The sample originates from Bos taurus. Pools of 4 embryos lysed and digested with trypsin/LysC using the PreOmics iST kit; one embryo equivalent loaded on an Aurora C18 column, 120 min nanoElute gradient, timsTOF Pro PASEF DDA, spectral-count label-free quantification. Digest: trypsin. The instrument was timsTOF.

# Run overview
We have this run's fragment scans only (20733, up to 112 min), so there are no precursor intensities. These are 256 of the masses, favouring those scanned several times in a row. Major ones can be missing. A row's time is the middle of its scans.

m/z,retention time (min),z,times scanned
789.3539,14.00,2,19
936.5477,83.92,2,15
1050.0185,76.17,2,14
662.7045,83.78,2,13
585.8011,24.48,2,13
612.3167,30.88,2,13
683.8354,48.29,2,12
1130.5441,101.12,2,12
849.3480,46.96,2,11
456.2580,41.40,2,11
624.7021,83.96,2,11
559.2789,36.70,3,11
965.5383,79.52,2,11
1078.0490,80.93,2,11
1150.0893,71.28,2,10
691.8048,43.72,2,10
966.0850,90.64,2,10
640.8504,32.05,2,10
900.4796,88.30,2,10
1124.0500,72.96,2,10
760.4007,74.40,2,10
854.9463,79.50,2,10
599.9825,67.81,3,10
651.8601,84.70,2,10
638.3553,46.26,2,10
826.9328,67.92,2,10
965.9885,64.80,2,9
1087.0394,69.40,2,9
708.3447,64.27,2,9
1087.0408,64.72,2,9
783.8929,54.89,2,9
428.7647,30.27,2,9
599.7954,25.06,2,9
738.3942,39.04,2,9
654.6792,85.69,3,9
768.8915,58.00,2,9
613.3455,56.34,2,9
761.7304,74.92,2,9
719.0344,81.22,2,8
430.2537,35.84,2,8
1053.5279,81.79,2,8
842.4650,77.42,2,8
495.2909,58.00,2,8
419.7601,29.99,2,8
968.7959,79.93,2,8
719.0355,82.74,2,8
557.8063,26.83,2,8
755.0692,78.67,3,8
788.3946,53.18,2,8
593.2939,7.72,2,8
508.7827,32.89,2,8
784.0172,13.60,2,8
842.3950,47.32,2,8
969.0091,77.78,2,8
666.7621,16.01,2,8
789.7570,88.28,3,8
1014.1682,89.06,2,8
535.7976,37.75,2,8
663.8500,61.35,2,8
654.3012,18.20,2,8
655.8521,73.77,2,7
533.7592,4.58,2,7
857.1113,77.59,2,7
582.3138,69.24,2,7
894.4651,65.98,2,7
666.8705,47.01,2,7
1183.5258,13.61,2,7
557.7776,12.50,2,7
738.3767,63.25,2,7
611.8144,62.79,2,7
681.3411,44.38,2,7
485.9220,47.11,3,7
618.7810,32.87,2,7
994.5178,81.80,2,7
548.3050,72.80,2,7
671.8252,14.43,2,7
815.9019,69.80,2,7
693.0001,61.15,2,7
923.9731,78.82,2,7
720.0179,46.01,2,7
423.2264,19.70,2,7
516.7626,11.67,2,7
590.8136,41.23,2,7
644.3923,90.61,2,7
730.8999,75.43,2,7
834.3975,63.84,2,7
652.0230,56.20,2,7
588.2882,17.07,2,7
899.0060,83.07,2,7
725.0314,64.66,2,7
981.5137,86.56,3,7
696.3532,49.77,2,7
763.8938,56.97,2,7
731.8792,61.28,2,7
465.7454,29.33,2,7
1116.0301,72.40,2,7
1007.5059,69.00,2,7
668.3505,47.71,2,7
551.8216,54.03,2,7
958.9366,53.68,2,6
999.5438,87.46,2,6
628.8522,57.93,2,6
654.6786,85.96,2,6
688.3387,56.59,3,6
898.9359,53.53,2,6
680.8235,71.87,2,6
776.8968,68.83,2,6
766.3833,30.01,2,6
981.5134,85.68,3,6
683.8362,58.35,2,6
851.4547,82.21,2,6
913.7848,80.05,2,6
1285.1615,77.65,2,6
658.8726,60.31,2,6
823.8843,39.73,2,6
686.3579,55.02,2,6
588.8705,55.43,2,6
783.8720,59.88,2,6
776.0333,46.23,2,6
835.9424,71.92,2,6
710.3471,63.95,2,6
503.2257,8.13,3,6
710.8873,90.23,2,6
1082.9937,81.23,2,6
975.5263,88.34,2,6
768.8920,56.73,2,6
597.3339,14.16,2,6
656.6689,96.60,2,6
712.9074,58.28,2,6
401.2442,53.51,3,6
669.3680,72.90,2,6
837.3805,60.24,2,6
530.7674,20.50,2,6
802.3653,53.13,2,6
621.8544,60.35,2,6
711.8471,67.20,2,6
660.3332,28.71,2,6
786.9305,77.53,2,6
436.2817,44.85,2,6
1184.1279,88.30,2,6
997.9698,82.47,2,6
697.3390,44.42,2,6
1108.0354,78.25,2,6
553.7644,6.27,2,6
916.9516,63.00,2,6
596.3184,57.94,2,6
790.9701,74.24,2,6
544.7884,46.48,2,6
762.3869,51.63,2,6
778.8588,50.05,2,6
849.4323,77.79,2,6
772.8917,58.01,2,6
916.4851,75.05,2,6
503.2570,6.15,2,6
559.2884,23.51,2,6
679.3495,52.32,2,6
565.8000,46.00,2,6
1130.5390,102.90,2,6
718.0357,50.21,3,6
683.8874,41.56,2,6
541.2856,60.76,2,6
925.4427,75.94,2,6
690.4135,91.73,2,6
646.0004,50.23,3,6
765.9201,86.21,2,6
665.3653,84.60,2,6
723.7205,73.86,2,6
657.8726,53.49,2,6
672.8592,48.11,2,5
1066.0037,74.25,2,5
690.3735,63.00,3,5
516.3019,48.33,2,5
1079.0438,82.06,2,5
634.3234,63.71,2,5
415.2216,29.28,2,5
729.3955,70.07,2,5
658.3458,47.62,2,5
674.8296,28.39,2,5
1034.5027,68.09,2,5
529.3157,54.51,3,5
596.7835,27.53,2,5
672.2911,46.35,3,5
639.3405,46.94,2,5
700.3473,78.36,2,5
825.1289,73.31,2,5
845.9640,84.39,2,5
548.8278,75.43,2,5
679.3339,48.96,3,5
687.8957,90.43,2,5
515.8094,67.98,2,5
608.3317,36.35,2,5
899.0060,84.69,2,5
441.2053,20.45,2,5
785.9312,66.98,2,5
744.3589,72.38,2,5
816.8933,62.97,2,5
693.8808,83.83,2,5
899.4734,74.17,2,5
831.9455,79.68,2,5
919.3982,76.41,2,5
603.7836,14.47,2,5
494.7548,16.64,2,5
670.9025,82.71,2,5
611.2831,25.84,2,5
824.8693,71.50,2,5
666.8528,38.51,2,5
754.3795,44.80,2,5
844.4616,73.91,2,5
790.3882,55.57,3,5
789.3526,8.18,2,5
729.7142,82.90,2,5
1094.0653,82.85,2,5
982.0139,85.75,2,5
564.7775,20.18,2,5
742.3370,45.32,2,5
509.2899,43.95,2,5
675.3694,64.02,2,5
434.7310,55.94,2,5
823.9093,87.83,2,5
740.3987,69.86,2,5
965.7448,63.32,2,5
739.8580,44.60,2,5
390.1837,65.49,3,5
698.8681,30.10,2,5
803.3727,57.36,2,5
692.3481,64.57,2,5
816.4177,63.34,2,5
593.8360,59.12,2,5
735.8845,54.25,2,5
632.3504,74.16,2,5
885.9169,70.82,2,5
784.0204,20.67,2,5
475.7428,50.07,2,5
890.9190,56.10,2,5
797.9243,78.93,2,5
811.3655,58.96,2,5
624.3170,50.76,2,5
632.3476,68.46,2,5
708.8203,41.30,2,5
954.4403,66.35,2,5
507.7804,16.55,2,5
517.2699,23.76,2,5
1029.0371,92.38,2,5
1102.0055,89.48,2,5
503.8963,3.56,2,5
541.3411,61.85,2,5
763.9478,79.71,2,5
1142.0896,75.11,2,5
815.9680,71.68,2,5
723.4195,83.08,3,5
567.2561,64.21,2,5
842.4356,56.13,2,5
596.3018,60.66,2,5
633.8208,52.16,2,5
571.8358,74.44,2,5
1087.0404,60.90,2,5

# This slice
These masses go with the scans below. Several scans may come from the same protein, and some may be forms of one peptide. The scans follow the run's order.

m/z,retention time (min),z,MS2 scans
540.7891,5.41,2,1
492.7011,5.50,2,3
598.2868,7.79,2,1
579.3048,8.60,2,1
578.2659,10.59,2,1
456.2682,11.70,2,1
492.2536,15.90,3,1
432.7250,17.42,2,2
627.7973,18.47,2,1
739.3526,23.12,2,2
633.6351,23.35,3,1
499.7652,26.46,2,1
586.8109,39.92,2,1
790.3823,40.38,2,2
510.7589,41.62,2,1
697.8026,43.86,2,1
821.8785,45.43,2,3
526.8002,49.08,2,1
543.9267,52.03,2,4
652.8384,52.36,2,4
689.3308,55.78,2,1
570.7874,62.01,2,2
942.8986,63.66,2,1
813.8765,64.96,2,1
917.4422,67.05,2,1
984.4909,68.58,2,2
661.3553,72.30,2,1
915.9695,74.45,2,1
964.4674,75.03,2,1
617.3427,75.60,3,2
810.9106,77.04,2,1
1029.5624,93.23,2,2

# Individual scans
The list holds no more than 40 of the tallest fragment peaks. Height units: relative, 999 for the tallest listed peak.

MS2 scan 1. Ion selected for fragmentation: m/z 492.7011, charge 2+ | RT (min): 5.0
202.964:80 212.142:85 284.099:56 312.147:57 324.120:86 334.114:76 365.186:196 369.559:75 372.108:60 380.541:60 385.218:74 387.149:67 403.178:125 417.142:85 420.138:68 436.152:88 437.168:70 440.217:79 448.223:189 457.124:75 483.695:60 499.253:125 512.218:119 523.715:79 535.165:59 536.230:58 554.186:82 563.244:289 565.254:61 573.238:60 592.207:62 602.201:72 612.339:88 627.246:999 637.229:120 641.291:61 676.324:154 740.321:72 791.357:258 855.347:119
Explained peaks: 365.186 y3 | 448.223 y4-CH4SO | 483.695 precursor-H2O++ | 512.218 y4 | 563.244 y5-CH4SO | 602.201 b5-H2O | 627.246 y5 | 740.321 y6 | 791.357 y7-CH4SO | 855.347 y7
ID: EDIDM(+15.99)AM(+15.99)K (firm, 99%)
Protein: Hydroxyacyl-coenzyme A dehydrogenase, mitochondrial (HADH, F1N338)

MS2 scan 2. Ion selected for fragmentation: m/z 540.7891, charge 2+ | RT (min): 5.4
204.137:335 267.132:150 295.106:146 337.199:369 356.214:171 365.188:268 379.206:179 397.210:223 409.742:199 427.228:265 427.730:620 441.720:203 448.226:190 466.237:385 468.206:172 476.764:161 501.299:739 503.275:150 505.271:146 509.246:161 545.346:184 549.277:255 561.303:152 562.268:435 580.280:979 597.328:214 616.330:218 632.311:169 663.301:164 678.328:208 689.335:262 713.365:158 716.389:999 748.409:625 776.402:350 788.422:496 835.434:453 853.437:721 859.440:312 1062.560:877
Explained peaks: 204.137 y2 | 365.188 b4 | 427.228 y8++ | 448.226 b5-H2O | 466.237 b5 | 476.764 y9++ | 501.299 y5 | 505.271 y10++ | 562.268 b6-H2O | 580.280 b6 | 597.328 y6-H2O | 716.389 y7 | 748.409 a8 | 776.402 b8 | 835.434 y8-H2O | 853.437 y8 | 859.440 b9-H2O
ID: AGVHTNPVTGK (firm, 99%)
Protein: Thioredoxin reductase 2, mitochondrial (TXNRD2, Q9N2I8)

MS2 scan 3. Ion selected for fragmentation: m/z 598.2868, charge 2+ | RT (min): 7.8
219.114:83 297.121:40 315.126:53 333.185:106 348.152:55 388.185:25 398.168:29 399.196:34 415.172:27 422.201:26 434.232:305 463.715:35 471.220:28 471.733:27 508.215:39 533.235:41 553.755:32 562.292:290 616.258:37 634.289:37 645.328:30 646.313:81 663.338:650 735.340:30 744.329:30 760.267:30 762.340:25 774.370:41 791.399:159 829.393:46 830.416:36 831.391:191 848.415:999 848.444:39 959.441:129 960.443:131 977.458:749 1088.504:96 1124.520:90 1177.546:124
Explained peaks: 219.114 b2 | 315.126 internal-EGQ | 333.185 y3 | 348.152 b3 | 434.232 y4 | 533.235 b5 | 553.755 y10-H2O++ | 562.292 y5 | 616.258 b6-H2O | 634.289 b6 | 645.328 y6-H2O | 646.313 y6-NH3 | 663.338 y6 | 744.329 b7-H2O | 762.340 b7 | 774.370 y7-NH3 | 791.399 y7 | 830.416 y8-H2O | 831.391 y8-NH3 | 848.415 y8 | 959.441 y9-H2O | 960.443 y9-NH3 | 977.458 y9 | 1124.520 y10
ID: AFEGQTQTGTR (firm, 99%)
Protein: Solute carrier family 2, facilitated glucose transporter member 3 (SLC2A3, P58352)

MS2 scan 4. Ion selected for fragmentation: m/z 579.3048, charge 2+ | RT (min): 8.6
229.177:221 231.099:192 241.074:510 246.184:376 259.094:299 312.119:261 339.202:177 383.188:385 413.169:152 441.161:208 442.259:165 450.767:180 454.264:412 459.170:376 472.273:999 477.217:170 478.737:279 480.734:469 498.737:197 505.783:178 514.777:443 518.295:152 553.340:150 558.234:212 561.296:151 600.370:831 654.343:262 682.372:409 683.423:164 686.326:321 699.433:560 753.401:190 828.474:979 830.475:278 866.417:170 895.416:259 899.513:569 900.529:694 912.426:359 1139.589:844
Explained peaks: 231.099 a2 | 246.184 y2 | 259.094 b2 | 312.119 b3-H2O | 383.188 b7-H2O++ | 441.161 b4-H2O | 454.264 y4-H2O | 459.170 b4 | 472.273 y4 | 505.783 y9-H2O++ | 514.777 y9++ | 558.234 b5 | 600.370 y5 | 686.326 b6 | 699.433 y6 | 828.474 y7 | 895.416 b8-NH3 | 899.513 y8 | 912.426 b8
ID: EEAEVKPEVK (firm, 99%)
Protein: Eukaryotic translation initiation factor 3 subunit J (EIF3J, Q0VCU8)

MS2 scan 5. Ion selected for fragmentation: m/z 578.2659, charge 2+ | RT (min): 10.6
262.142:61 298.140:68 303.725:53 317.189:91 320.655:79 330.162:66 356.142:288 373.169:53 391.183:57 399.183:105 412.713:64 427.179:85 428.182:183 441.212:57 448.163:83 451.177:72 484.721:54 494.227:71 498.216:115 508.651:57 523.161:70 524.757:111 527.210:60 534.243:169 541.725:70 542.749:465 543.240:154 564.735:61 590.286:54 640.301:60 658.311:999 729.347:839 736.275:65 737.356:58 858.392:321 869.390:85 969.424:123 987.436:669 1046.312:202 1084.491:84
Explained peaks: 298.140 b3 | 317.189 y3 | 320.655 y6-H2O++ | 356.142 internal-PEE | 399.183 a4 | 427.179 b4 | 494.227 y9++ | 498.216 b5 | 534.243 y10-NH3++ | 542.749 y10++ | 640.301 y6-H2O | 658.311 y6 | 729.347 y7 | 858.392 y8 | 969.424 y9-H2O | 987.436 y9 | 1084.491 y10
ID: APEEAPEDAAR (firm, 99%)
Protein: Protein lin-28 homolog A (LIN28A, A0AAA9TWQ2)

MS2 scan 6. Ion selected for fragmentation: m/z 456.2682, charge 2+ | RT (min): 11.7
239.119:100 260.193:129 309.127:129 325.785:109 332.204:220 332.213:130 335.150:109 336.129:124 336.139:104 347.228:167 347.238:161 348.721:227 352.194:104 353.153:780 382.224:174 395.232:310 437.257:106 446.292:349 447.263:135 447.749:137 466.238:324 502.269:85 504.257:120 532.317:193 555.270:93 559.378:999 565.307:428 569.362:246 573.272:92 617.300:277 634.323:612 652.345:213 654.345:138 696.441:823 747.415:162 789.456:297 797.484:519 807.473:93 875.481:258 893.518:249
Explained peaks: 260.193 y2 | 335.150 b3-H2O | 336.129 b3-NH3 | 347.228 y3 | 348.721 y6++ | 352.194 internal-THL | 353.153 b3 | 446.292 y4 | 447.263 precursor-H2O++ | 447.749 precursor-NH3++ | 466.238 b4 | 559.378 y5 | 565.307 b5 | 634.323 b6-H2O | 652.345 b6 | 696.441 y6 | 747.415 b7-H2O | 797.484 y7
ID: NTHLVSLK (firm, 99%)
Protein: 2-oxoglutarate dehydrogenase-like, mitochondrial (OGDHL, A0A3Q1MWU4)

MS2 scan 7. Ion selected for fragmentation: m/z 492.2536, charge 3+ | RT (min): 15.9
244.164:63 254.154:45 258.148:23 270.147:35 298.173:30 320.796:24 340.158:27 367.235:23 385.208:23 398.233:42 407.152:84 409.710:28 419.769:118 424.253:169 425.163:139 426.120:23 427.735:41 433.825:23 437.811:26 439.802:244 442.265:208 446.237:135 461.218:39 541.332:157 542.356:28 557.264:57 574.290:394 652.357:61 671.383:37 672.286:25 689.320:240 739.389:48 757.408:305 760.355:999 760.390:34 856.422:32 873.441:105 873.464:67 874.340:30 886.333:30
Explained peaks: -
ID: no reliable match

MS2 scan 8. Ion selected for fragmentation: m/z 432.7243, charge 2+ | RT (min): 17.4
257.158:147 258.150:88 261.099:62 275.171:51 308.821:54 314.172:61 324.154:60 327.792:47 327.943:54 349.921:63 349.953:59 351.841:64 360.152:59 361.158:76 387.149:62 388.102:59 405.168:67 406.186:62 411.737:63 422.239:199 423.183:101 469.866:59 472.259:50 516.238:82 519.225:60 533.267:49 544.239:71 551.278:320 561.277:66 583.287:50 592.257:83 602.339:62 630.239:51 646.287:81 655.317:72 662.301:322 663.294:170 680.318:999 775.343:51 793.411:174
Explained peaks: 258.150 y2-NH3 | 275.171 y2 | 314.172 b3 | 422.239 y3 | 533.267 y4-H2O | 551.278 y4 | 663.294 y5-NH3 | 680.318 y5 | 793.411 y6
ID: ALEEFQK (firm, 99%)
Protein: Complement component C8 beta chain (C8B, F1N102)

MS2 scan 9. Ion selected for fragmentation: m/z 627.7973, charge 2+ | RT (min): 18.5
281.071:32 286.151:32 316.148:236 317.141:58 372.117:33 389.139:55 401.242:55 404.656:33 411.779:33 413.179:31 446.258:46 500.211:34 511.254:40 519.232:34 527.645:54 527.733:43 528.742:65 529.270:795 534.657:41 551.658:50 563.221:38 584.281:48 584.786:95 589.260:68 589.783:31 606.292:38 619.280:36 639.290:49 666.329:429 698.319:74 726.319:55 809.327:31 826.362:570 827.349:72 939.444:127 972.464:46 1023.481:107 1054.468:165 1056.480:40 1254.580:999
Explained peaks: 286.151 y2-H2O | 316.148 b3 | 511.254 y4-H2O | 519.232 y8-NH3++ | 527.733 y8++ | 529.270 y4 | 584.281 y9++ | 589.260 b5 | 619.280 precursor-NH3++ | 666.329 y5 | 726.319 b6 | 809.327 y6-NH3 | 826.362 y6 | 939.444 y7 | 1054.468 y8 | 1254.580 precursor
ID: SLDIC(+57.02)HPQER (firm, 99%)
Protein: Acyl-coenzyme A thioesterase 9, mitochondrial (ACOT9, Q3SWX2)

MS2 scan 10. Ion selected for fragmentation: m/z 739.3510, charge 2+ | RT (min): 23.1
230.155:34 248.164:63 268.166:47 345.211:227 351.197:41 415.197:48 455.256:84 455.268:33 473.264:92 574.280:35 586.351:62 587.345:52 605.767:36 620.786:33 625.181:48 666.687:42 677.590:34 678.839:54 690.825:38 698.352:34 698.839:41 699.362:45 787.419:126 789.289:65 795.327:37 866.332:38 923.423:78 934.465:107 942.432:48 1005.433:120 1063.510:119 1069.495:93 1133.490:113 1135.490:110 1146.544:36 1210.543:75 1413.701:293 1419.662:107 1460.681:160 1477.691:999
Explained peaks: 248.164 y2 | 268.166 b3 | 345.211 y3 | 415.197 b4 | 455.256 y4-H2O | 473.264 y4 | 586.351 y5 | 605.767 y10++ | 787.419 y7 | 934.465 y8 | 1005.433 b9 | 1063.510 y9 | 1069.495 b10-CH4SO | 1133.490 b10 | 1146.544 y10-CH4SO | 1210.543 y10 | 1477.691 precursor
ID: GPIM(+15.99)EM(+15.99)NSIQPTK (firm, 99%)
Protein: Solute carrier family 2, facilitated glucose transporter member 3 (SLC2A3, P58352)

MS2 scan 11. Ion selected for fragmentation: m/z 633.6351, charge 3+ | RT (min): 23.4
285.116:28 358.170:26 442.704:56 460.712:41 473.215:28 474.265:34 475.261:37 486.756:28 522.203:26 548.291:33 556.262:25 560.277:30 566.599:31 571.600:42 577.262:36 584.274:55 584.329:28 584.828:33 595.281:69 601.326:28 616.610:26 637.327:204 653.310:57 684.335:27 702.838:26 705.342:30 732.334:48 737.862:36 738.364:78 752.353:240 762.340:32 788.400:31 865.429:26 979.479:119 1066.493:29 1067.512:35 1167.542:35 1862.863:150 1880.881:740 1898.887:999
Explained peaks: 460.712 b9++ | 474.265 y4 | 577.262 b6-H2O | 584.274 y10++ | 595.281 b6 | 637.327 y5 | 732.334 b7 | 737.862 y13++ | 752.353 y6 | 865.429 y7 | 979.479 y8 | 1167.542 y10 | 1898.887 precursor
ID: EGHTAVHTSNLDYAVER (firm, 99%)
Protein: Mitochondrial inner membrane m-AAA protease component paraplegin (SPG7, A0AAA9SJL3)

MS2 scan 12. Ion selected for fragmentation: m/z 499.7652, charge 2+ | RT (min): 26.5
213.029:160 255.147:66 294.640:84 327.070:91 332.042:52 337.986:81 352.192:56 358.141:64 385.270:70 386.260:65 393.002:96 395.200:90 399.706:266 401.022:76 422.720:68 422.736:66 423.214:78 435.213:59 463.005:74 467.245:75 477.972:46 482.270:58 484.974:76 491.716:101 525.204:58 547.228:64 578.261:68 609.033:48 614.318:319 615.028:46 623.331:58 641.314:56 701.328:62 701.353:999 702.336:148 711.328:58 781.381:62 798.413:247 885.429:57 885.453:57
Explained peaks: 255.147 y2-NH3 | 399.706 y7++ | 482.270 y4-NH3 | 614.318 y5 | 701.353 y6 | 781.381 y7-NH3 | 798.413 y7 | 885.453 y8
ID: LSPSDNLPR (firm, 99%)
Protein: 2',3'-cyclic-nucleotide 3'-phosphodiesterase (CNP, P06623)

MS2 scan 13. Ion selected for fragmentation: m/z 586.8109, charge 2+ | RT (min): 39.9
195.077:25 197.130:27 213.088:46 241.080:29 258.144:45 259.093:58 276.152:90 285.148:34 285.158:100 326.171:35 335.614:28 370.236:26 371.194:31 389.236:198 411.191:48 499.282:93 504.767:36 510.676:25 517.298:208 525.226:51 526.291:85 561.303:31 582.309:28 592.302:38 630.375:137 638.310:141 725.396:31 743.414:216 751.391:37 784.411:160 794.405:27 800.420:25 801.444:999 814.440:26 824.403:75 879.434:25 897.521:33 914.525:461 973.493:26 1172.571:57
Explained peaks: 241.080 b2-H2O | 258.144 y2-H2O | 259.093 b2 | 276.152 y2 | 389.236 y3 | 411.191 b4-H2O | 499.282 y4-H2O | 517.298 y4 | 525.226 b5-H2O | 630.375 y5 | 638.310 b6-H2O | 784.411 y7-NH3 | 801.444 y7 | 897.521 y8-NH3 | 914.525 y8
ID: EEIGNIQLEK (firm, 99%)
Protein: Kinectin 1 (KTN1, A0AAA9SFW6)

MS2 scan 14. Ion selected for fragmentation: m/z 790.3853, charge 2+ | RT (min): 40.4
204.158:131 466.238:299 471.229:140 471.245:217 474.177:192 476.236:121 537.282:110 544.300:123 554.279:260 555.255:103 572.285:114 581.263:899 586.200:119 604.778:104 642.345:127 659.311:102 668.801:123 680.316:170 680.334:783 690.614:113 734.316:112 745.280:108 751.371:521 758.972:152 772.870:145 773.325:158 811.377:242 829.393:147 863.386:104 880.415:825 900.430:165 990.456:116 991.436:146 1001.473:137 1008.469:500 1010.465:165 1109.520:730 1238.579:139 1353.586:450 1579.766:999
Explained peaks: 466.238 y3 | 471.245 b4 | 544.300 a5 | 554.279 b5-H2O | 555.255 y9++ | 572.285 b5 | 581.263 y4 | 680.334 y5 | 751.371 y6 | 811.377 b7-H2O | 829.393 b7 | 863.386 y7-NH3 | 880.415 y7 | 900.430 b8 | 990.456 y8-H2O | 991.436 y8-NH3 | 1008.469 y8 | 1109.520 y9 | 1238.579 y10 | 1353.586 y11
ID: ILDETQEAVDYQR (firm, 99%)
Protein: Charged multivesicular body protein 6 (CHMP6, A0AAA9TUU3)

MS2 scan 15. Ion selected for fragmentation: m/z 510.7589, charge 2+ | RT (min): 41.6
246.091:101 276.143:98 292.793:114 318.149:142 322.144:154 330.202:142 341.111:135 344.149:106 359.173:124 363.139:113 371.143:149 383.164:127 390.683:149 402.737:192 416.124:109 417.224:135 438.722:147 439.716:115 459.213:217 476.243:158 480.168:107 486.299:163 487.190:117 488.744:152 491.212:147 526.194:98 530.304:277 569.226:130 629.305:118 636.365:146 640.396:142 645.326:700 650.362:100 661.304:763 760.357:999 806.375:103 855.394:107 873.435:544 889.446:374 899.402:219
Explained peaks: 417.224 y4 | 491.212 b4 | 530.304 y5 | 645.326 y6 | 760.357 y7 | 873.435 y8
ID: FLDDLGNAR (firm, 99%)
Protein: BAG family molecular chaperone regulator 2 (BAG2, Q3ZBG5)

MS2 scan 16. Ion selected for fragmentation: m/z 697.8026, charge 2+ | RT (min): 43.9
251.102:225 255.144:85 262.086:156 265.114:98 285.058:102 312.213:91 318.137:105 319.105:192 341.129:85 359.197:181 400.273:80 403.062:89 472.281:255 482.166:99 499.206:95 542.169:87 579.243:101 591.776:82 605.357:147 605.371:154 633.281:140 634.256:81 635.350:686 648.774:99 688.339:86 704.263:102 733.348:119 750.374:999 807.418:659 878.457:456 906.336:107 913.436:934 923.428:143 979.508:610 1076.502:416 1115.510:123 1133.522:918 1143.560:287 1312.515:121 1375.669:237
Explained peaks: 255.144 y2-NH3 | 262.086 b2 | 319.105 b3 | 359.197 y3 | 472.281 y4 | 482.166 b4 | 635.350 y5 | 733.348 y6-NH3 | 750.374 y6 | 913.436 y7 | 1076.502 y8 | 1115.510 y9-H2O | 1133.522 y9
ID: NM(+15.99)GYYDYISPR (firm, 99%)
Protein: 2-oxoglutarate dehydrogenase-like, mitochondrial (OGDHL, A0A3Q1MWU4)

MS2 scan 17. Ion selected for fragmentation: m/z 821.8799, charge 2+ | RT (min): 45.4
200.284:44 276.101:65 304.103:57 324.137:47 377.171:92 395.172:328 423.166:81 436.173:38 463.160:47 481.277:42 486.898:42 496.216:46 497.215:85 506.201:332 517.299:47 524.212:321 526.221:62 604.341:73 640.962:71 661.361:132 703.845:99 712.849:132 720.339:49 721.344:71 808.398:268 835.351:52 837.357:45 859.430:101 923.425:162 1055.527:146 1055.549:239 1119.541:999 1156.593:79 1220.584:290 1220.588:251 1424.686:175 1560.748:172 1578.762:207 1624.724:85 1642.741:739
Explained peaks: 276.101 b3 | 395.172 a4 | 423.166 b4 | 506.201 b5-H2O | 517.299 y5 | 524.212 b5 | 604.341 y6 | 661.361 y7 | 703.845 y14-H2O++ | 712.849 y14++ | 720.339 b7 | 808.398 y8 | 835.351 b8 | 859.430 y9-CH4SO | 923.425 y9 | 1055.549 y11-CH4SO | 1119.541 y11 | 1156.593 y12-CH4SO | 1220.588 y12 | 1424.686 y14
ID: AM(+15.99)GFTPVDM(+15.99)GSLASAR (firm, 99%)
Protein: STEAP3 metalloreductase (STEAP3, A0A3Q1LPT9)

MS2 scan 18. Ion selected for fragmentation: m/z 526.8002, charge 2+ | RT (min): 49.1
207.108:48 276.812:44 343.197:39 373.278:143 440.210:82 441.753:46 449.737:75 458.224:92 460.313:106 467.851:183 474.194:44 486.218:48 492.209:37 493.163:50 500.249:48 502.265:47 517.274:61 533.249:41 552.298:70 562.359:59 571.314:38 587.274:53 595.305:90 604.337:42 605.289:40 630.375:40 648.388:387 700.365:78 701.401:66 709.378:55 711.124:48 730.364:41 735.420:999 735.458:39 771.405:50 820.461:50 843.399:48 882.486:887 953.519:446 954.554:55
Explained peaks: 373.278 y3 | 460.313 y4 | 630.375 y6-H2O | 648.388 y6 | 735.420 y7 | 882.486 y8 | 953.519 y9
ID: VAFSSTSLLK (firm, 99%)
Protein: Acyl-coenzyme A thioesterase 9, mitochondrial (ACOT9, Q3SWX2)

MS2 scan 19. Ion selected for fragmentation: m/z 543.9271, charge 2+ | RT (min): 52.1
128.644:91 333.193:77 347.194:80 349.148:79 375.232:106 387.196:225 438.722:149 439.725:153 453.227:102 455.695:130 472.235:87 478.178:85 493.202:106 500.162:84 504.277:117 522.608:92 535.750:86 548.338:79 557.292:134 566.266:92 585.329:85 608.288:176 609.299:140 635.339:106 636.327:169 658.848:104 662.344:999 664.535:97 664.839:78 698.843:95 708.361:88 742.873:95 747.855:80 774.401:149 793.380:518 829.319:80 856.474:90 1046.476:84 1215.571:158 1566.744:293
Explained peaks: -
ID: no peptide assigned

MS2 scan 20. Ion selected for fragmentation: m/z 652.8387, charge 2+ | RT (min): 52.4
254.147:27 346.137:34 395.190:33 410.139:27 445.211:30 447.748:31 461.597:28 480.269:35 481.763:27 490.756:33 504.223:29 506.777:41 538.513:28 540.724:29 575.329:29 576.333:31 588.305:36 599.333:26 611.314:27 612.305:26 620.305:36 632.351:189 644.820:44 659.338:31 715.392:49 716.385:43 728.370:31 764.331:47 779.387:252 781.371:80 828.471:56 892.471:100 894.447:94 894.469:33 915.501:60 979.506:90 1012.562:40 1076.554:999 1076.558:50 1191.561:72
Explained peaks: 395.190 b4-H2O | 445.211 internal-PSIM(+15.99) | 575.329 y5 | 632.351 y6 | 715.392 y7-CH4SO | 779.387 y7 | 828.471 y8-CH4SO | 892.471 y8 | 915.501 y9-CH4SO | 979.506 y9 | 1012.562 y10-CH4SO | 1076.558 y10
ID: IDPSIM(+15.99)GGMIVR (firm, 99%)
Protein: ATP synthase peripheral stalk subunit OSCP, mitochondrial (ATP5PO, P13621)

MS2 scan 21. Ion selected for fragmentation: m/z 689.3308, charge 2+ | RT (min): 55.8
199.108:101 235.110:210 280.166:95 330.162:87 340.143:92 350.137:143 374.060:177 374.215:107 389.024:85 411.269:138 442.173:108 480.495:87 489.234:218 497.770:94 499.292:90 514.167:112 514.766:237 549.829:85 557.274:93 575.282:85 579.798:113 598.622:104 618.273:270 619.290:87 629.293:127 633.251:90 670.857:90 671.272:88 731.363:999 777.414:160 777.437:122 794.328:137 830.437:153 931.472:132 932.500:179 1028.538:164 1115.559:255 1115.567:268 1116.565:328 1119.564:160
Explained peaks: 199.108 internal-PT | 235.110 a2 | 350.137 b3 | 374.215 y3 | 489.234 y4 | 514.766 y9++ | 618.273 y5 | 629.293 b6-H2O | 731.363 y6 | 830.437 y7 | 931.472 y8 | 1028.538 y9 | 1115.567 y10 | 1116.565 y10 iso1
ID: DFSPTVLEDQAR (firm, 99%)
Protein: RNA uridylyltransferase (TUT7, A0A3Q1MQL4)

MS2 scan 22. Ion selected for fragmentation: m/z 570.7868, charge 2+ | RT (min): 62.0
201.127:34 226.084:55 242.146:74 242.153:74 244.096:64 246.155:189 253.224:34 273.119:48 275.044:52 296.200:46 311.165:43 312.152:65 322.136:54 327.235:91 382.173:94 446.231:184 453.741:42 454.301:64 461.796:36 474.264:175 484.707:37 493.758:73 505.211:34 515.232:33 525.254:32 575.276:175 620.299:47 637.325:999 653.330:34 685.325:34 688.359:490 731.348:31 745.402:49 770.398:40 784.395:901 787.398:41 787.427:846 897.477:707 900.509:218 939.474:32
Explained peaks: 226.084 b2-H2O | 246.155 y2 | 474.264 y4 | 620.299 y5-NH3 | 637.325 y5 | 784.395 y6 | 897.477 y7
ID: DQLFYLDAR (firm, 99%)
Protein: Arachidonate--CoA ligase (SLC27A4, Q0VCQ2)

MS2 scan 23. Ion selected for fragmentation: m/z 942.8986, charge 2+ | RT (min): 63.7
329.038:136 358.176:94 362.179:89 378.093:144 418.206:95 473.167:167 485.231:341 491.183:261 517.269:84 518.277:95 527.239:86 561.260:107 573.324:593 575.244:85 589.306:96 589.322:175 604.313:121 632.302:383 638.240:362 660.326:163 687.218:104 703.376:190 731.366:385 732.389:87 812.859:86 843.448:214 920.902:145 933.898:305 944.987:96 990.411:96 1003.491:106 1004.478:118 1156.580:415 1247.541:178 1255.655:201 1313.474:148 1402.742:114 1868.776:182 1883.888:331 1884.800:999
Explained peaks: 378.093 b3 | 473.167 b4-H2O | 491.183 b4 | 573.324 y5 | 638.240 b5 | 843.448 y8 | 933.898 precursor-H2O++ | 1003.491 y9 | 1247.541 y11
ID: DDM(+15.99)IFEDC(+57.02)GNVPSELK (good, 90%)
Protein: Sodium/potassium-transporting ATPase subunit beta (ATP1B1, G3MWR4)

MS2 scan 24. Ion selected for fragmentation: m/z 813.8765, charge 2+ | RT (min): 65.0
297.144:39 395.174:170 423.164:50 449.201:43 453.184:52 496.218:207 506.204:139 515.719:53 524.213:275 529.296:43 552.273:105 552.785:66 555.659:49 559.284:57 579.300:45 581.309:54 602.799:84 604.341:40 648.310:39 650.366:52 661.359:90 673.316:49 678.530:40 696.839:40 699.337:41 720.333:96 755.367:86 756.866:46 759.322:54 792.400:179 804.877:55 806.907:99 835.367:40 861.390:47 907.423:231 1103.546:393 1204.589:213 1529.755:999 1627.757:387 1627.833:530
Relative to scan 17, the neutral mass is about 16.01 Da lighter. Shared peaks include that scan's b4, b5, b7, b8, y6 and y7. Moved by the same mass: that scan's y8 to 792.400, y9 to 907.423, y11 to 1103.546, y12 to 1204.589.
Explained peaks: 395.174 a4 | 423.164 b4 | 496.218 a5 | 506.204 b5-H2O | 524.213 b5 | 552.273 y11++ | 602.799 y12++ | 604.341 y6 | 661.359 y7 | 720.333 b7 | 792.400 y8 | 804.877 precursor-H2O++ | 835.367 b8 | 907.423 y9 | 1103.546 y11 | 1204.589 y12
ID: AM(+15.99)GFTPVDMGSLASAR (good, 90%)
Protein: STEAP3 metalloreductase (STEAP3, A0A3Q1LPT9)

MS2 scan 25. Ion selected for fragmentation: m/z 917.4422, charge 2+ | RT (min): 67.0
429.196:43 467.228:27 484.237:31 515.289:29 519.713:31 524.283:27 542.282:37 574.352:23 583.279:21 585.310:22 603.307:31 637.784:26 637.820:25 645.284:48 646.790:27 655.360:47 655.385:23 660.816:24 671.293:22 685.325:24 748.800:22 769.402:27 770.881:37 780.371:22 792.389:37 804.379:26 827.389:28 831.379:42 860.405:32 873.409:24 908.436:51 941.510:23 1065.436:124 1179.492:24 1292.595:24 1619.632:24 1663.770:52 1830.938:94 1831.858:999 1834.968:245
Explained peaks: 429.196 b4 | 484.237 y4 | 542.282 b5 | 637.784 y11-H2O++ | 646.790 y11++ | 655.360 b6 | 769.402 b7 | 831.379 y7 | 908.436 precursor-H2O++ | 1065.436 y9 | 1179.492 y10 | 1292.595 y11
ID: LAEDILNSM(+15.99)FEASYSK (good, 90%)
Protein: FLII actin remodeling protein (FLII, A0AAA9TV36)

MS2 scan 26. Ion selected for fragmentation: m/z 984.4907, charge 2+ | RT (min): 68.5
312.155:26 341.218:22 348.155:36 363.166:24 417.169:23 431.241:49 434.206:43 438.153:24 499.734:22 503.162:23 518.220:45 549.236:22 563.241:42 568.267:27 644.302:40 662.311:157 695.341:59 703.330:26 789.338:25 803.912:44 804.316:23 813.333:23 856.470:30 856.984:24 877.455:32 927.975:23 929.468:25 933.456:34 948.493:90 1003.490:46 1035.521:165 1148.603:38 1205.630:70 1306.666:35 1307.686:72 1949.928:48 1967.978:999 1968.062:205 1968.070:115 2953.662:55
Explained peaks: 348.155 internal-FAE | 363.166 b3 | 417.169 b4-NH3 | 431.241 y3 | 434.206 b4 | 563.241 b5 | 644.302 b6-H2O | 662.311 b6 | 695.341 y5 | 933.456 b9 | 948.493 y8 | 1003.490 b10-NH3 | 1035.521 y9 | 1148.603 y10 | 1205.630 y11 | 1306.666 y12 | 1967.978 precursor
ID: NTFAEVTGLSPGVTYHFK (firm, 99%)
Protein: Fibronectin (FN1, P07589)

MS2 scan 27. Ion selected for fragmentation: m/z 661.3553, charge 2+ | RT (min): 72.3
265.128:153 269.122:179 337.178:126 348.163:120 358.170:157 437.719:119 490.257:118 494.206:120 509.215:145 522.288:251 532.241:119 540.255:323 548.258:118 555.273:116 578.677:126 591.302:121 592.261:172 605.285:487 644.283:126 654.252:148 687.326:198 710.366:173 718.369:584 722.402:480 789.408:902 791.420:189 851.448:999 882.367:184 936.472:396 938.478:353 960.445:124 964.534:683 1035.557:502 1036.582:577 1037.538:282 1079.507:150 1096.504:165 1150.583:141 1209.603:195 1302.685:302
Explained peaks: 269.122 b3-H2O | 358.170 b4 | 522.288 y4 | 687.326 b7 | 722.402 y6 | 851.448 y7 | 964.534 y8 | 1035.557 y9
ID: ASQALESLDFLK (firm, 99%)
Protein: Myosin IE (MYO1E, A0AAA9S635)

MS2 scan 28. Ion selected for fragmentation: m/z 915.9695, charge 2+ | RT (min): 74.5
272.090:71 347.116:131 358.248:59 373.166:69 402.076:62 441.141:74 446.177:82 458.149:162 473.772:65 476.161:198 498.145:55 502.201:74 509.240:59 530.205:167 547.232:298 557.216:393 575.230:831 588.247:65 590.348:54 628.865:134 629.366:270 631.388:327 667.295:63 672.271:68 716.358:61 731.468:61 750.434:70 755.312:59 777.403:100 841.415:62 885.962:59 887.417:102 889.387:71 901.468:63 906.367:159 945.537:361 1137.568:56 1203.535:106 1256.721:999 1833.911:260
Explained peaks: 458.149 b5-H2O | 476.161 b5 | 547.232 a6 | 557.216 b6-H2O | 575.230 b6 | 628.865 y12++ | 755.312 b8-H2O | 945.537 y9 | 1256.721 y12
ID: ESDSGVPTLPGYSAIPIK (good, 90%)
Protein: Ribosomal RNA-processing protein 7 homolog A (RRP7A, A8YXZ6)

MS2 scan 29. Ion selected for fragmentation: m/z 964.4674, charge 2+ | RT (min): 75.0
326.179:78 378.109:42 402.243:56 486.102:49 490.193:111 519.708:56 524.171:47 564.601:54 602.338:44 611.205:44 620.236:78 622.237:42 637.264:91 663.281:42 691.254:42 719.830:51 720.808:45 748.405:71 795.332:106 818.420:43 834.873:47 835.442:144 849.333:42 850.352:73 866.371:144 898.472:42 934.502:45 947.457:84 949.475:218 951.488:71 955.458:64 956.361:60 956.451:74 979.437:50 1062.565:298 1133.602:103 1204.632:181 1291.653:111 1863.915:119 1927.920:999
Explained peaks: 402.243 y3 | 490.193 b4 | 620.236 b5-NH3 | 637.264 b5 | 748.405 y6 | 795.332 b7 | 818.420 y7-NH3 | 835.442 y7 | 849.333 b8-NH3 | 866.371 b8 | 949.475 y8 | 955.458 precursor-H2O++ | 979.437 b9 | 1062.565 y9 | 1133.602 y10 | 1204.632 y11 | 1291.653 y12 | 1927.920 precursor
ID: LM(+15.99)NDFSAALNSFQAVQR (firm, 99%)
Protein: Syntaxin-12 (STX12, A7MAZ2)

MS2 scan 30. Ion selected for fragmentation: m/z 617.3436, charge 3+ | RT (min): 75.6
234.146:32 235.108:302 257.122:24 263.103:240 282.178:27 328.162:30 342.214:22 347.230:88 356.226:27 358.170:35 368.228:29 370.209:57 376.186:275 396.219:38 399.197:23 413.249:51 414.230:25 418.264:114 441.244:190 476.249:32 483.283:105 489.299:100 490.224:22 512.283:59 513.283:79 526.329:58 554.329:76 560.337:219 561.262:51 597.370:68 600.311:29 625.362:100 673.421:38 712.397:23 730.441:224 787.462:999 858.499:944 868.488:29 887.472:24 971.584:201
Explained peaks: -
ID: unidentified
Part of the spectrum fits: DFLAGGIAAAISK/2 at m/z 617.34, with 234.146 y2 | 263.103 b2 | 347.230 y3 | 376.186 b3 | 418.264 y4 | 489.299 y5 | 560.337 y6 | 673.421 y7 | 730.441 y8 | 787.462 y9 | 858.499 y10 | 971.584 y11

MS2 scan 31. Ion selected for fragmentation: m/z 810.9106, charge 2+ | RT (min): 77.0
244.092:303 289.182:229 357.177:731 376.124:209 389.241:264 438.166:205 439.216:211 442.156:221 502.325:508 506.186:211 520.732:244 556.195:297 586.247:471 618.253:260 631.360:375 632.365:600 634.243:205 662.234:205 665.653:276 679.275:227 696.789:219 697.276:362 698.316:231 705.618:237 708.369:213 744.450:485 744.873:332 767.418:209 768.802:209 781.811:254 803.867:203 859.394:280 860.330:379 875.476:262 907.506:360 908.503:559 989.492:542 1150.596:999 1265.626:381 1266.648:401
Explained peaks: 244.092 b2 | 357.177 b3 | 389.241 y3 | 502.325 y4 | 586.247 b5 | 631.360 y5 | 697.276 b6-NH3 | 744.450 y6 | 744.873 y12-NH3++ | 860.330 b7-NH3 | 907.506 y7 | 1150.596 y9
ID: DQLNDQYLELLEK (firm, 99%)
Protein: Coiled-coil domain-containing protein 93 (CCDC93, A0AAA9RRF6)

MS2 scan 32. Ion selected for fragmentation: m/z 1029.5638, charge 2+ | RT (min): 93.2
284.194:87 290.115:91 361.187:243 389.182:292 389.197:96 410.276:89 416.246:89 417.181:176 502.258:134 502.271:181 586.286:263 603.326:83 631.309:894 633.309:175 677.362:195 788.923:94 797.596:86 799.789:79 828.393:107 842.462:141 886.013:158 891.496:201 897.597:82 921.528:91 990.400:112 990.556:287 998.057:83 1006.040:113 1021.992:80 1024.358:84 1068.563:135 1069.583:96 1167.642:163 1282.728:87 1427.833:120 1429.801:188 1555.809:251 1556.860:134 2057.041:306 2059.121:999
Explained peaks: 284.194 internal-AVL | 290.115 b3 | 361.187 a4 | 389.182 b4 | 416.246 y4 | 502.271 b5 | 631.309 b6 | 677.362 y6 | 891.496 y8 | 990.556 y9 | 1068.563 b10 | 1167.642 b11 | 1427.833 y13 | 1556.860 y14
ID: AM(+15.99)AVLEPLQVVITNFPATK (good, 90%)
Protein: Glutamine--tRNA ligase (QARS1, Q3MHH4)

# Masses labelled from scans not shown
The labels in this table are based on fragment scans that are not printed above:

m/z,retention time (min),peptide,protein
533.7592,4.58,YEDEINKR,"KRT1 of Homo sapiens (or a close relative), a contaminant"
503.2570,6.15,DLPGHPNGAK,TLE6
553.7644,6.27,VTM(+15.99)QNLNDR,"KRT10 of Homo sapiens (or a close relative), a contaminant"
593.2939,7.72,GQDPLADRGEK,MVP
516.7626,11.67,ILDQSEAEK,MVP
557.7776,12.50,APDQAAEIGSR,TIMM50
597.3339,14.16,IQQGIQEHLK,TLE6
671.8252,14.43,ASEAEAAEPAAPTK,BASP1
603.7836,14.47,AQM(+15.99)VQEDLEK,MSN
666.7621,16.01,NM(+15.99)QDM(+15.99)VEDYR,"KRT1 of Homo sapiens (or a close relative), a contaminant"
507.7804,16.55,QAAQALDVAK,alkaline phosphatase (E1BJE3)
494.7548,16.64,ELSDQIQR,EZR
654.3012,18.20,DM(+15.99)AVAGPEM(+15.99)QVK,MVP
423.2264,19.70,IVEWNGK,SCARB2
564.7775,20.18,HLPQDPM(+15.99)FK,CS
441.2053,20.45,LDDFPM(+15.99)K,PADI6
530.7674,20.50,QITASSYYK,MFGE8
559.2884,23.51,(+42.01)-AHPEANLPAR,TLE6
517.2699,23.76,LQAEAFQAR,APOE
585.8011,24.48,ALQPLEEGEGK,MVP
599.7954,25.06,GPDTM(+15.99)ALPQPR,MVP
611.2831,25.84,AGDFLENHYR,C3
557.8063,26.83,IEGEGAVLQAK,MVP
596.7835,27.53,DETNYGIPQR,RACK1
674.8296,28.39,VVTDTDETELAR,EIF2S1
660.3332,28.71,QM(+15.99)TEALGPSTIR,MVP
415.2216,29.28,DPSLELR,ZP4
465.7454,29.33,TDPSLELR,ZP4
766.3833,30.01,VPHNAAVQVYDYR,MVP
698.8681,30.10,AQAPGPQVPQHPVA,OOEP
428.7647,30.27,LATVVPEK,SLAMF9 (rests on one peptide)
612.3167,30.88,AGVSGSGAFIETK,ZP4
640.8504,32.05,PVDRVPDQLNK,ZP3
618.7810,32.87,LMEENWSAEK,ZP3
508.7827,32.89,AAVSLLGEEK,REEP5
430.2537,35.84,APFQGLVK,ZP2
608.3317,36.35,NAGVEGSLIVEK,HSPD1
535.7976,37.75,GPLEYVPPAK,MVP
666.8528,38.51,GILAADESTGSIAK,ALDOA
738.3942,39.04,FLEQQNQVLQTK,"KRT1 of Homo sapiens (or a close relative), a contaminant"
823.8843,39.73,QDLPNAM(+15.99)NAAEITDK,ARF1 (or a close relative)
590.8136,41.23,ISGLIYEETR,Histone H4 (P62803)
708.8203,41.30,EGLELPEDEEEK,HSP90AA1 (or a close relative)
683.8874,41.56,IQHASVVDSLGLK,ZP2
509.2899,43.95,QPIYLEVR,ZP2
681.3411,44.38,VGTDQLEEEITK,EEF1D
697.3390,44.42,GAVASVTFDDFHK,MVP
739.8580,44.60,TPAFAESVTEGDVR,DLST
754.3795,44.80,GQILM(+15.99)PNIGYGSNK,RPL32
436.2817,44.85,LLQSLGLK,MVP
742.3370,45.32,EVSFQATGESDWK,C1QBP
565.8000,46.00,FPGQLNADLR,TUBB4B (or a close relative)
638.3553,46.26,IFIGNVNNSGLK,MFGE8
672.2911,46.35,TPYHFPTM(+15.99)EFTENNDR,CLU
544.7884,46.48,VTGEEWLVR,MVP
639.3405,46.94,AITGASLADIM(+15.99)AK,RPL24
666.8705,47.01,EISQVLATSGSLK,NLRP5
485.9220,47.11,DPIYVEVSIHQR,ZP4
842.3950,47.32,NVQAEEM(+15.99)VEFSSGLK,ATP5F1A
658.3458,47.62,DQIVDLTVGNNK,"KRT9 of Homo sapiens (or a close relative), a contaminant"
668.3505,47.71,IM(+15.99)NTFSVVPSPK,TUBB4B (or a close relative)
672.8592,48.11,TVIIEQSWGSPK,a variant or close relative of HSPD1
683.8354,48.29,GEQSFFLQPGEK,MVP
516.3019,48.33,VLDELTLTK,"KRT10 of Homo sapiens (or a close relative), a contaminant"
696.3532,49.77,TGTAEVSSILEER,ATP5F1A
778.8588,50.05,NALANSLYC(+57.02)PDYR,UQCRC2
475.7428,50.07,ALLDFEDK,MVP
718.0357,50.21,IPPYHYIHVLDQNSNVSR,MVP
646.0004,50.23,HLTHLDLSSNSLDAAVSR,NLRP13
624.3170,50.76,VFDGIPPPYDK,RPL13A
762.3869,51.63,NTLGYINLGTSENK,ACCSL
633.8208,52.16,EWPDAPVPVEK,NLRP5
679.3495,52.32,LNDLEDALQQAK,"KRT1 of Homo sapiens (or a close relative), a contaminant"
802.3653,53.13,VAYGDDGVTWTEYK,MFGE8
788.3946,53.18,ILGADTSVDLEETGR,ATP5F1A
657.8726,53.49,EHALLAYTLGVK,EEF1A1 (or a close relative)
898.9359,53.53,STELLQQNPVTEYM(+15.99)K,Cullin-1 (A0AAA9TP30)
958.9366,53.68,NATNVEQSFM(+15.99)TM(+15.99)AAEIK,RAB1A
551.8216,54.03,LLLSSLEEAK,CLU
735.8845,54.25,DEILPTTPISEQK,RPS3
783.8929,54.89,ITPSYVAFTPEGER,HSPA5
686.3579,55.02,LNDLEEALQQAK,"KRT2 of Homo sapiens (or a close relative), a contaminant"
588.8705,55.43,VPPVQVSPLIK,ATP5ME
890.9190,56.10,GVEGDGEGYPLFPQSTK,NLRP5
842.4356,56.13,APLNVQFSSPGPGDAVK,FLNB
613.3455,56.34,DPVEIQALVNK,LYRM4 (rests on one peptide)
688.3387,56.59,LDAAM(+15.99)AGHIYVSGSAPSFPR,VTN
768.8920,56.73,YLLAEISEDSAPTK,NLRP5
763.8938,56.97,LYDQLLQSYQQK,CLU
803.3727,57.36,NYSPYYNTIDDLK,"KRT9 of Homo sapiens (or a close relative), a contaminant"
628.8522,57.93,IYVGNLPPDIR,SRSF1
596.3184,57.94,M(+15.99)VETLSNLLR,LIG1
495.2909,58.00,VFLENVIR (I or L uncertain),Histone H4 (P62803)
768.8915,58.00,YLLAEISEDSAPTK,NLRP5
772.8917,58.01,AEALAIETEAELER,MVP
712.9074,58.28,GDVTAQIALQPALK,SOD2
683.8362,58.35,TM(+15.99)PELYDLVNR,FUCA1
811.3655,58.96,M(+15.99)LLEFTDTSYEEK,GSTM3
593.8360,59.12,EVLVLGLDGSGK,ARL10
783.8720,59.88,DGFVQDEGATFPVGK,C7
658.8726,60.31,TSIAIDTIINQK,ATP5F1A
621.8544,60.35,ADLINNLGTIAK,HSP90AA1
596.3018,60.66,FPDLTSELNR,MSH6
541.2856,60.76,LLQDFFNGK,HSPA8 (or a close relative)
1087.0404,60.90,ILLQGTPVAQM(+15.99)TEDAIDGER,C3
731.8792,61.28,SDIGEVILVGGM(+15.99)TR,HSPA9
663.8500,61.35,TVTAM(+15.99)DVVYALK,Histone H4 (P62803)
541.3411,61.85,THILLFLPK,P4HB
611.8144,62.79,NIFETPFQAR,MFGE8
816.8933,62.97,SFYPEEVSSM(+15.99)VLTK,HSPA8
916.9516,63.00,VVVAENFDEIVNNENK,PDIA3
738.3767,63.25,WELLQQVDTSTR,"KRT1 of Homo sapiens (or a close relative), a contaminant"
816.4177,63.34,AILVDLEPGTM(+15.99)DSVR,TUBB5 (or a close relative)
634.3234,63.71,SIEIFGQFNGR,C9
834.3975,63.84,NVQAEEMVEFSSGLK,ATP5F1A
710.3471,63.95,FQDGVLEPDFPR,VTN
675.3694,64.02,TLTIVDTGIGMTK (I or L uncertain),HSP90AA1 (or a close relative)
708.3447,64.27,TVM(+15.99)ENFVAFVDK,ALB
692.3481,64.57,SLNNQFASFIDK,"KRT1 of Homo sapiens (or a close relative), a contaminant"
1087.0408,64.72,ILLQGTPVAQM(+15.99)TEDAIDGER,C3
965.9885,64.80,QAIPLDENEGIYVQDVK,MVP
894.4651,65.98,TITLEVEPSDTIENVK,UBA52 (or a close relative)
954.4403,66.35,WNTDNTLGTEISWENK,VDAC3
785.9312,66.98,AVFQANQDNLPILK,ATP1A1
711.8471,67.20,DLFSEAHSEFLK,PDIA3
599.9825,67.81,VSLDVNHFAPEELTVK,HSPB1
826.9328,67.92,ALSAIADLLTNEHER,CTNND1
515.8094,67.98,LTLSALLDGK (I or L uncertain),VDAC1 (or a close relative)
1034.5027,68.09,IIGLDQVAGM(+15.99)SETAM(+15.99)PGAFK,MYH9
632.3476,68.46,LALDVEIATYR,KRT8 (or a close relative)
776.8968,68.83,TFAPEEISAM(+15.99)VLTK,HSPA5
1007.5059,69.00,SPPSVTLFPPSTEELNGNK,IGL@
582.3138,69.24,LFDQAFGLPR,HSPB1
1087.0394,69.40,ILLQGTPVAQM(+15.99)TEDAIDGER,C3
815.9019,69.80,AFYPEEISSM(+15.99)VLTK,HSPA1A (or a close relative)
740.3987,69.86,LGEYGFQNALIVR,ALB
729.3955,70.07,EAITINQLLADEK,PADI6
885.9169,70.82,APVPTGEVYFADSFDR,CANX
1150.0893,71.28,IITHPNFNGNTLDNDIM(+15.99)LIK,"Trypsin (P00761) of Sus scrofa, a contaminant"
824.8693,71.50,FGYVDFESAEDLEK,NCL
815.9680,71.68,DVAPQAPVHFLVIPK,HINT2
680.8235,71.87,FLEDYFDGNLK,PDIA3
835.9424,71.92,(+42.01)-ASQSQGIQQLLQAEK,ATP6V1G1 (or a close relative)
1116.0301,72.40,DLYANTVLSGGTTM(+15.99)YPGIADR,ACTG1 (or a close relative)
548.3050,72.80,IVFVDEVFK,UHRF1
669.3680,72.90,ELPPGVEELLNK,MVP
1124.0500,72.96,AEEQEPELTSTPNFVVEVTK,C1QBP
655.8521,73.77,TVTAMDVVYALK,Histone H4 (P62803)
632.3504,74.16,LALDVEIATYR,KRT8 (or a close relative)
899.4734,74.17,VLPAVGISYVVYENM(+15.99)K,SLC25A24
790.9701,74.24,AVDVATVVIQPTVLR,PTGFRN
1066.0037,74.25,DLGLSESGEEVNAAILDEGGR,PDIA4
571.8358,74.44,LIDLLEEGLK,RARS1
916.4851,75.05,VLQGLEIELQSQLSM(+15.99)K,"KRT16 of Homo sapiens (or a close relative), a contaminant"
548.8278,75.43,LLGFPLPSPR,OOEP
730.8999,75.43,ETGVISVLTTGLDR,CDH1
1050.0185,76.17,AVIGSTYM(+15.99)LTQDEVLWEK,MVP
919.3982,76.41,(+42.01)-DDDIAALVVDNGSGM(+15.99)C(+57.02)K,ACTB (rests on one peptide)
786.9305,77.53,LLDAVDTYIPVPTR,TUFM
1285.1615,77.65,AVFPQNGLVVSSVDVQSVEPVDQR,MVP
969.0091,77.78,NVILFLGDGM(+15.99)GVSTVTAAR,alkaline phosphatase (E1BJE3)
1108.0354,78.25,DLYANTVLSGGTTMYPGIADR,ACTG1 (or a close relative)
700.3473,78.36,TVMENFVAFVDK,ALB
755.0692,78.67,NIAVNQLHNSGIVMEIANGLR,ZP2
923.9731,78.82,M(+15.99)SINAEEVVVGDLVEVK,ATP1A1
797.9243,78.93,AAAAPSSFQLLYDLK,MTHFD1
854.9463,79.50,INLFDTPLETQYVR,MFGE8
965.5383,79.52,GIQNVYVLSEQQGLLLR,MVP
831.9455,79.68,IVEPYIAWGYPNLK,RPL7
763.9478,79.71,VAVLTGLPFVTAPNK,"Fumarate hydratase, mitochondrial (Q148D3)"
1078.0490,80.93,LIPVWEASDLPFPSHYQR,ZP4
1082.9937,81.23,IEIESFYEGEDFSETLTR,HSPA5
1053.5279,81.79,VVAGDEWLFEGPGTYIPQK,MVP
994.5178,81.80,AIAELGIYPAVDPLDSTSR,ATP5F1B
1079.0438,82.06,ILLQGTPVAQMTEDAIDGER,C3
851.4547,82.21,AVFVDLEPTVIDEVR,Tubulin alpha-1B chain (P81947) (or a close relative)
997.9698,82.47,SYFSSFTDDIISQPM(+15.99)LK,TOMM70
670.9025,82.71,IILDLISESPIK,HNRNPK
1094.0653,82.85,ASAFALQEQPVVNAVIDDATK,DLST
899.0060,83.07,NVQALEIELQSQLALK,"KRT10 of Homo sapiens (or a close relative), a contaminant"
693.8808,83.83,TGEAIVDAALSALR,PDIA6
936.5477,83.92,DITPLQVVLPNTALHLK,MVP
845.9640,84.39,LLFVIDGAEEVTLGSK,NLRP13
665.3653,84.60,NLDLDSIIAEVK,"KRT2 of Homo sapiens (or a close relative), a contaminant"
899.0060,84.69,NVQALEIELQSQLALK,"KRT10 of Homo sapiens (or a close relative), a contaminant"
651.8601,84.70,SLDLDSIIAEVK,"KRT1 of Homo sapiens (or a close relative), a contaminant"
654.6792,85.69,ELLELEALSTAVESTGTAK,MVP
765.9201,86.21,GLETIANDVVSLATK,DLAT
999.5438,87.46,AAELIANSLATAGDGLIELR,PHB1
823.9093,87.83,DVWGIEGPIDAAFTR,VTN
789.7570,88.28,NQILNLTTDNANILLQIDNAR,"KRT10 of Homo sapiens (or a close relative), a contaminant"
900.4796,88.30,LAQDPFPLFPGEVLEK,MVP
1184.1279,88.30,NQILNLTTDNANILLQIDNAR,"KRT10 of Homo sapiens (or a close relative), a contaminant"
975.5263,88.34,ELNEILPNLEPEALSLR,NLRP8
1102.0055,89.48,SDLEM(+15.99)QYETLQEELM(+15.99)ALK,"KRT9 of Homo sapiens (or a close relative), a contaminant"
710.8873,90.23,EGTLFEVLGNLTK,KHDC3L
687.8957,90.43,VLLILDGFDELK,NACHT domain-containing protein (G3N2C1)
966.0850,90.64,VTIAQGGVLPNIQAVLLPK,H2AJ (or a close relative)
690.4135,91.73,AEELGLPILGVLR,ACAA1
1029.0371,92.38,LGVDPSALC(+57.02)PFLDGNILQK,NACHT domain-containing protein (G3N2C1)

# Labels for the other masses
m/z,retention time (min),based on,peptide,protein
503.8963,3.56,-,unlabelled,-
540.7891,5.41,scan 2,AGVHTNPVTGK,TXNRD2
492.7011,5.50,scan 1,EDIDM(+15.99)AM(+15.99)K,HADH
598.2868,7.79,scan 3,AFEGQTQTGTR,SLC2A3
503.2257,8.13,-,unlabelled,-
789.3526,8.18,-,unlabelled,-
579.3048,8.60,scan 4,EEAEVKPEVK,EIF3J
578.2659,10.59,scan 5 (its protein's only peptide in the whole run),APEEAPEDAAR,LIN28A (rests on one peptide)
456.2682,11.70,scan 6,NTHLVSLK,OGDHL
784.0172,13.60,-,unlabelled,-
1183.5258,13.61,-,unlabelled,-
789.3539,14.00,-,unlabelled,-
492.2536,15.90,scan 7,unlabelled,-
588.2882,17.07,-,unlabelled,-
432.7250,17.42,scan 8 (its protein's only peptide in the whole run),ALEEFQK,C8B (rests on one peptide)
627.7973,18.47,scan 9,SLDIC(+57.02)HPQER,ACOT9
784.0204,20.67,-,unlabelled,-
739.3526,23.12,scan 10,GPIM(+15.99)EM(+15.99)NSIQPTK,SLC2A3
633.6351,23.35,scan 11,EGHTAVHTSNLDYAVER,SPG7
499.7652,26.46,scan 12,LSPSDNLPR,CNP
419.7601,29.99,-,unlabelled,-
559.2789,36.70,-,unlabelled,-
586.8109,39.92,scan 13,EEIGNIQLEK,KTN1
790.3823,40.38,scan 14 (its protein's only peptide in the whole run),ILDETQEAVDYQR,CHMP6 (rests on one peptide)
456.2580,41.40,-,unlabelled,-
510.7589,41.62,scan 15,FLDDLGNAR,BAG2
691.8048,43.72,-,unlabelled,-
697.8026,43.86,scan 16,NM(+15.99)GYYDYISPR,OGDHL
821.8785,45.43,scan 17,AM(+15.99)GFTPVDM(+15.99)GSLASAR,STEAP3
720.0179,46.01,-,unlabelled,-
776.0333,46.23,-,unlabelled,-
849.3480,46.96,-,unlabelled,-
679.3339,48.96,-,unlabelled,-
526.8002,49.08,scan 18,VAFSSTSLLK,ACOT9
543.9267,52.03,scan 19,unlabelled,-
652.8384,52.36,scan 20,IDPSIM(+15.99)GGMIVR,ATP5PO
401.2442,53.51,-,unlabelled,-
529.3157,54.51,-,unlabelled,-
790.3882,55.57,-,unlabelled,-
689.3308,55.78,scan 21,DFSPTVLEDQAR,TUT7
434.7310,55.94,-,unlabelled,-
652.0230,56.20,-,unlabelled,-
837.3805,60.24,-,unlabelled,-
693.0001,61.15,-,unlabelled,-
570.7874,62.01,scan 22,DQLFYLDAR,SLC27A4
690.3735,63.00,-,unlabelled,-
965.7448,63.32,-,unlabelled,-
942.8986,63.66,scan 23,DDM(+15.99)IFEDC(+57.02)GNVPSELK,ATP1B1
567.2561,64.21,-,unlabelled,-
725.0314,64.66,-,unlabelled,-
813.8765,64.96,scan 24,AM(+15.99)GFTPVDMGSLASAR,STEAP3
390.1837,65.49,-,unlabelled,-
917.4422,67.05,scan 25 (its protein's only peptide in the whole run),LAEDILNSM(+15.99)FEASYSK,FLII (rests on one peptide)
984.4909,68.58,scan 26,NTFAEVTGLSPGVTYHFK,FN1
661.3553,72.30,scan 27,ASQALESLDFLK,MYO1E
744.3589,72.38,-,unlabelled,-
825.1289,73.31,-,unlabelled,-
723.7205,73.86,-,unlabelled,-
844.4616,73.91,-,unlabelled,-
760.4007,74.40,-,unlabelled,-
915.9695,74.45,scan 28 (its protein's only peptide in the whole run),ESDSGVPTLPGYSAIPIK,RRP7A (rests on one peptide)
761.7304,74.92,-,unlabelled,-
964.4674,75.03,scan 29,LM(+15.99)NDFSAALNSFQAVQR,STX12
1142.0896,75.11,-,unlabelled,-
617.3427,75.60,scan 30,unlabelled,-
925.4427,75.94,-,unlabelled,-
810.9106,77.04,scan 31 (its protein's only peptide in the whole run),DQLNDQYLELLEK,CCDC93 (rests on one peptide)
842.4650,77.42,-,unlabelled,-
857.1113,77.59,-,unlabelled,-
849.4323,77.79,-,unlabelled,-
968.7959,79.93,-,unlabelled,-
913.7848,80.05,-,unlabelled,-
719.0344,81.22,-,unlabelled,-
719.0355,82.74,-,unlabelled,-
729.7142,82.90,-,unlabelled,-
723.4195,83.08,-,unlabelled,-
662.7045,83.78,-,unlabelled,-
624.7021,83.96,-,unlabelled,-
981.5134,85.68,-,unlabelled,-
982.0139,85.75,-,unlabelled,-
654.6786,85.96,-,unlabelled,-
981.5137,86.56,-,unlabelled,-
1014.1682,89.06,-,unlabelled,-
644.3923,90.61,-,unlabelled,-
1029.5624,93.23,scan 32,AM(+15.99)AVLEPLQVVITNFPATK,QARS1
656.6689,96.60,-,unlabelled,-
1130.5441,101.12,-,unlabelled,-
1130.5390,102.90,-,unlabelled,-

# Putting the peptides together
- Scans 3 and 10: 2 peptides of Solute carrier family 2, facilitated glucose transporter member 3 (SLC2A3, P58352). These scans cover residues 464-474 and 478-490 of its 494 residues.
- Scans 6 and 16: 2 peptides of 2-oxoglutarate dehydrogenase-like, mitochondrial (OGDHL, A0A3Q1MWU4). These scans cover residues 1089-1099 and 1127-1134 of its 1151 residues.
- Scans 9 and 18: 2 peptides of Acyl-coenzyme A thioesterase 9, mitochondrial (ACOT9, Q3SWX2). These scans cover residues 239-248 and 293-302 of its 437 residues.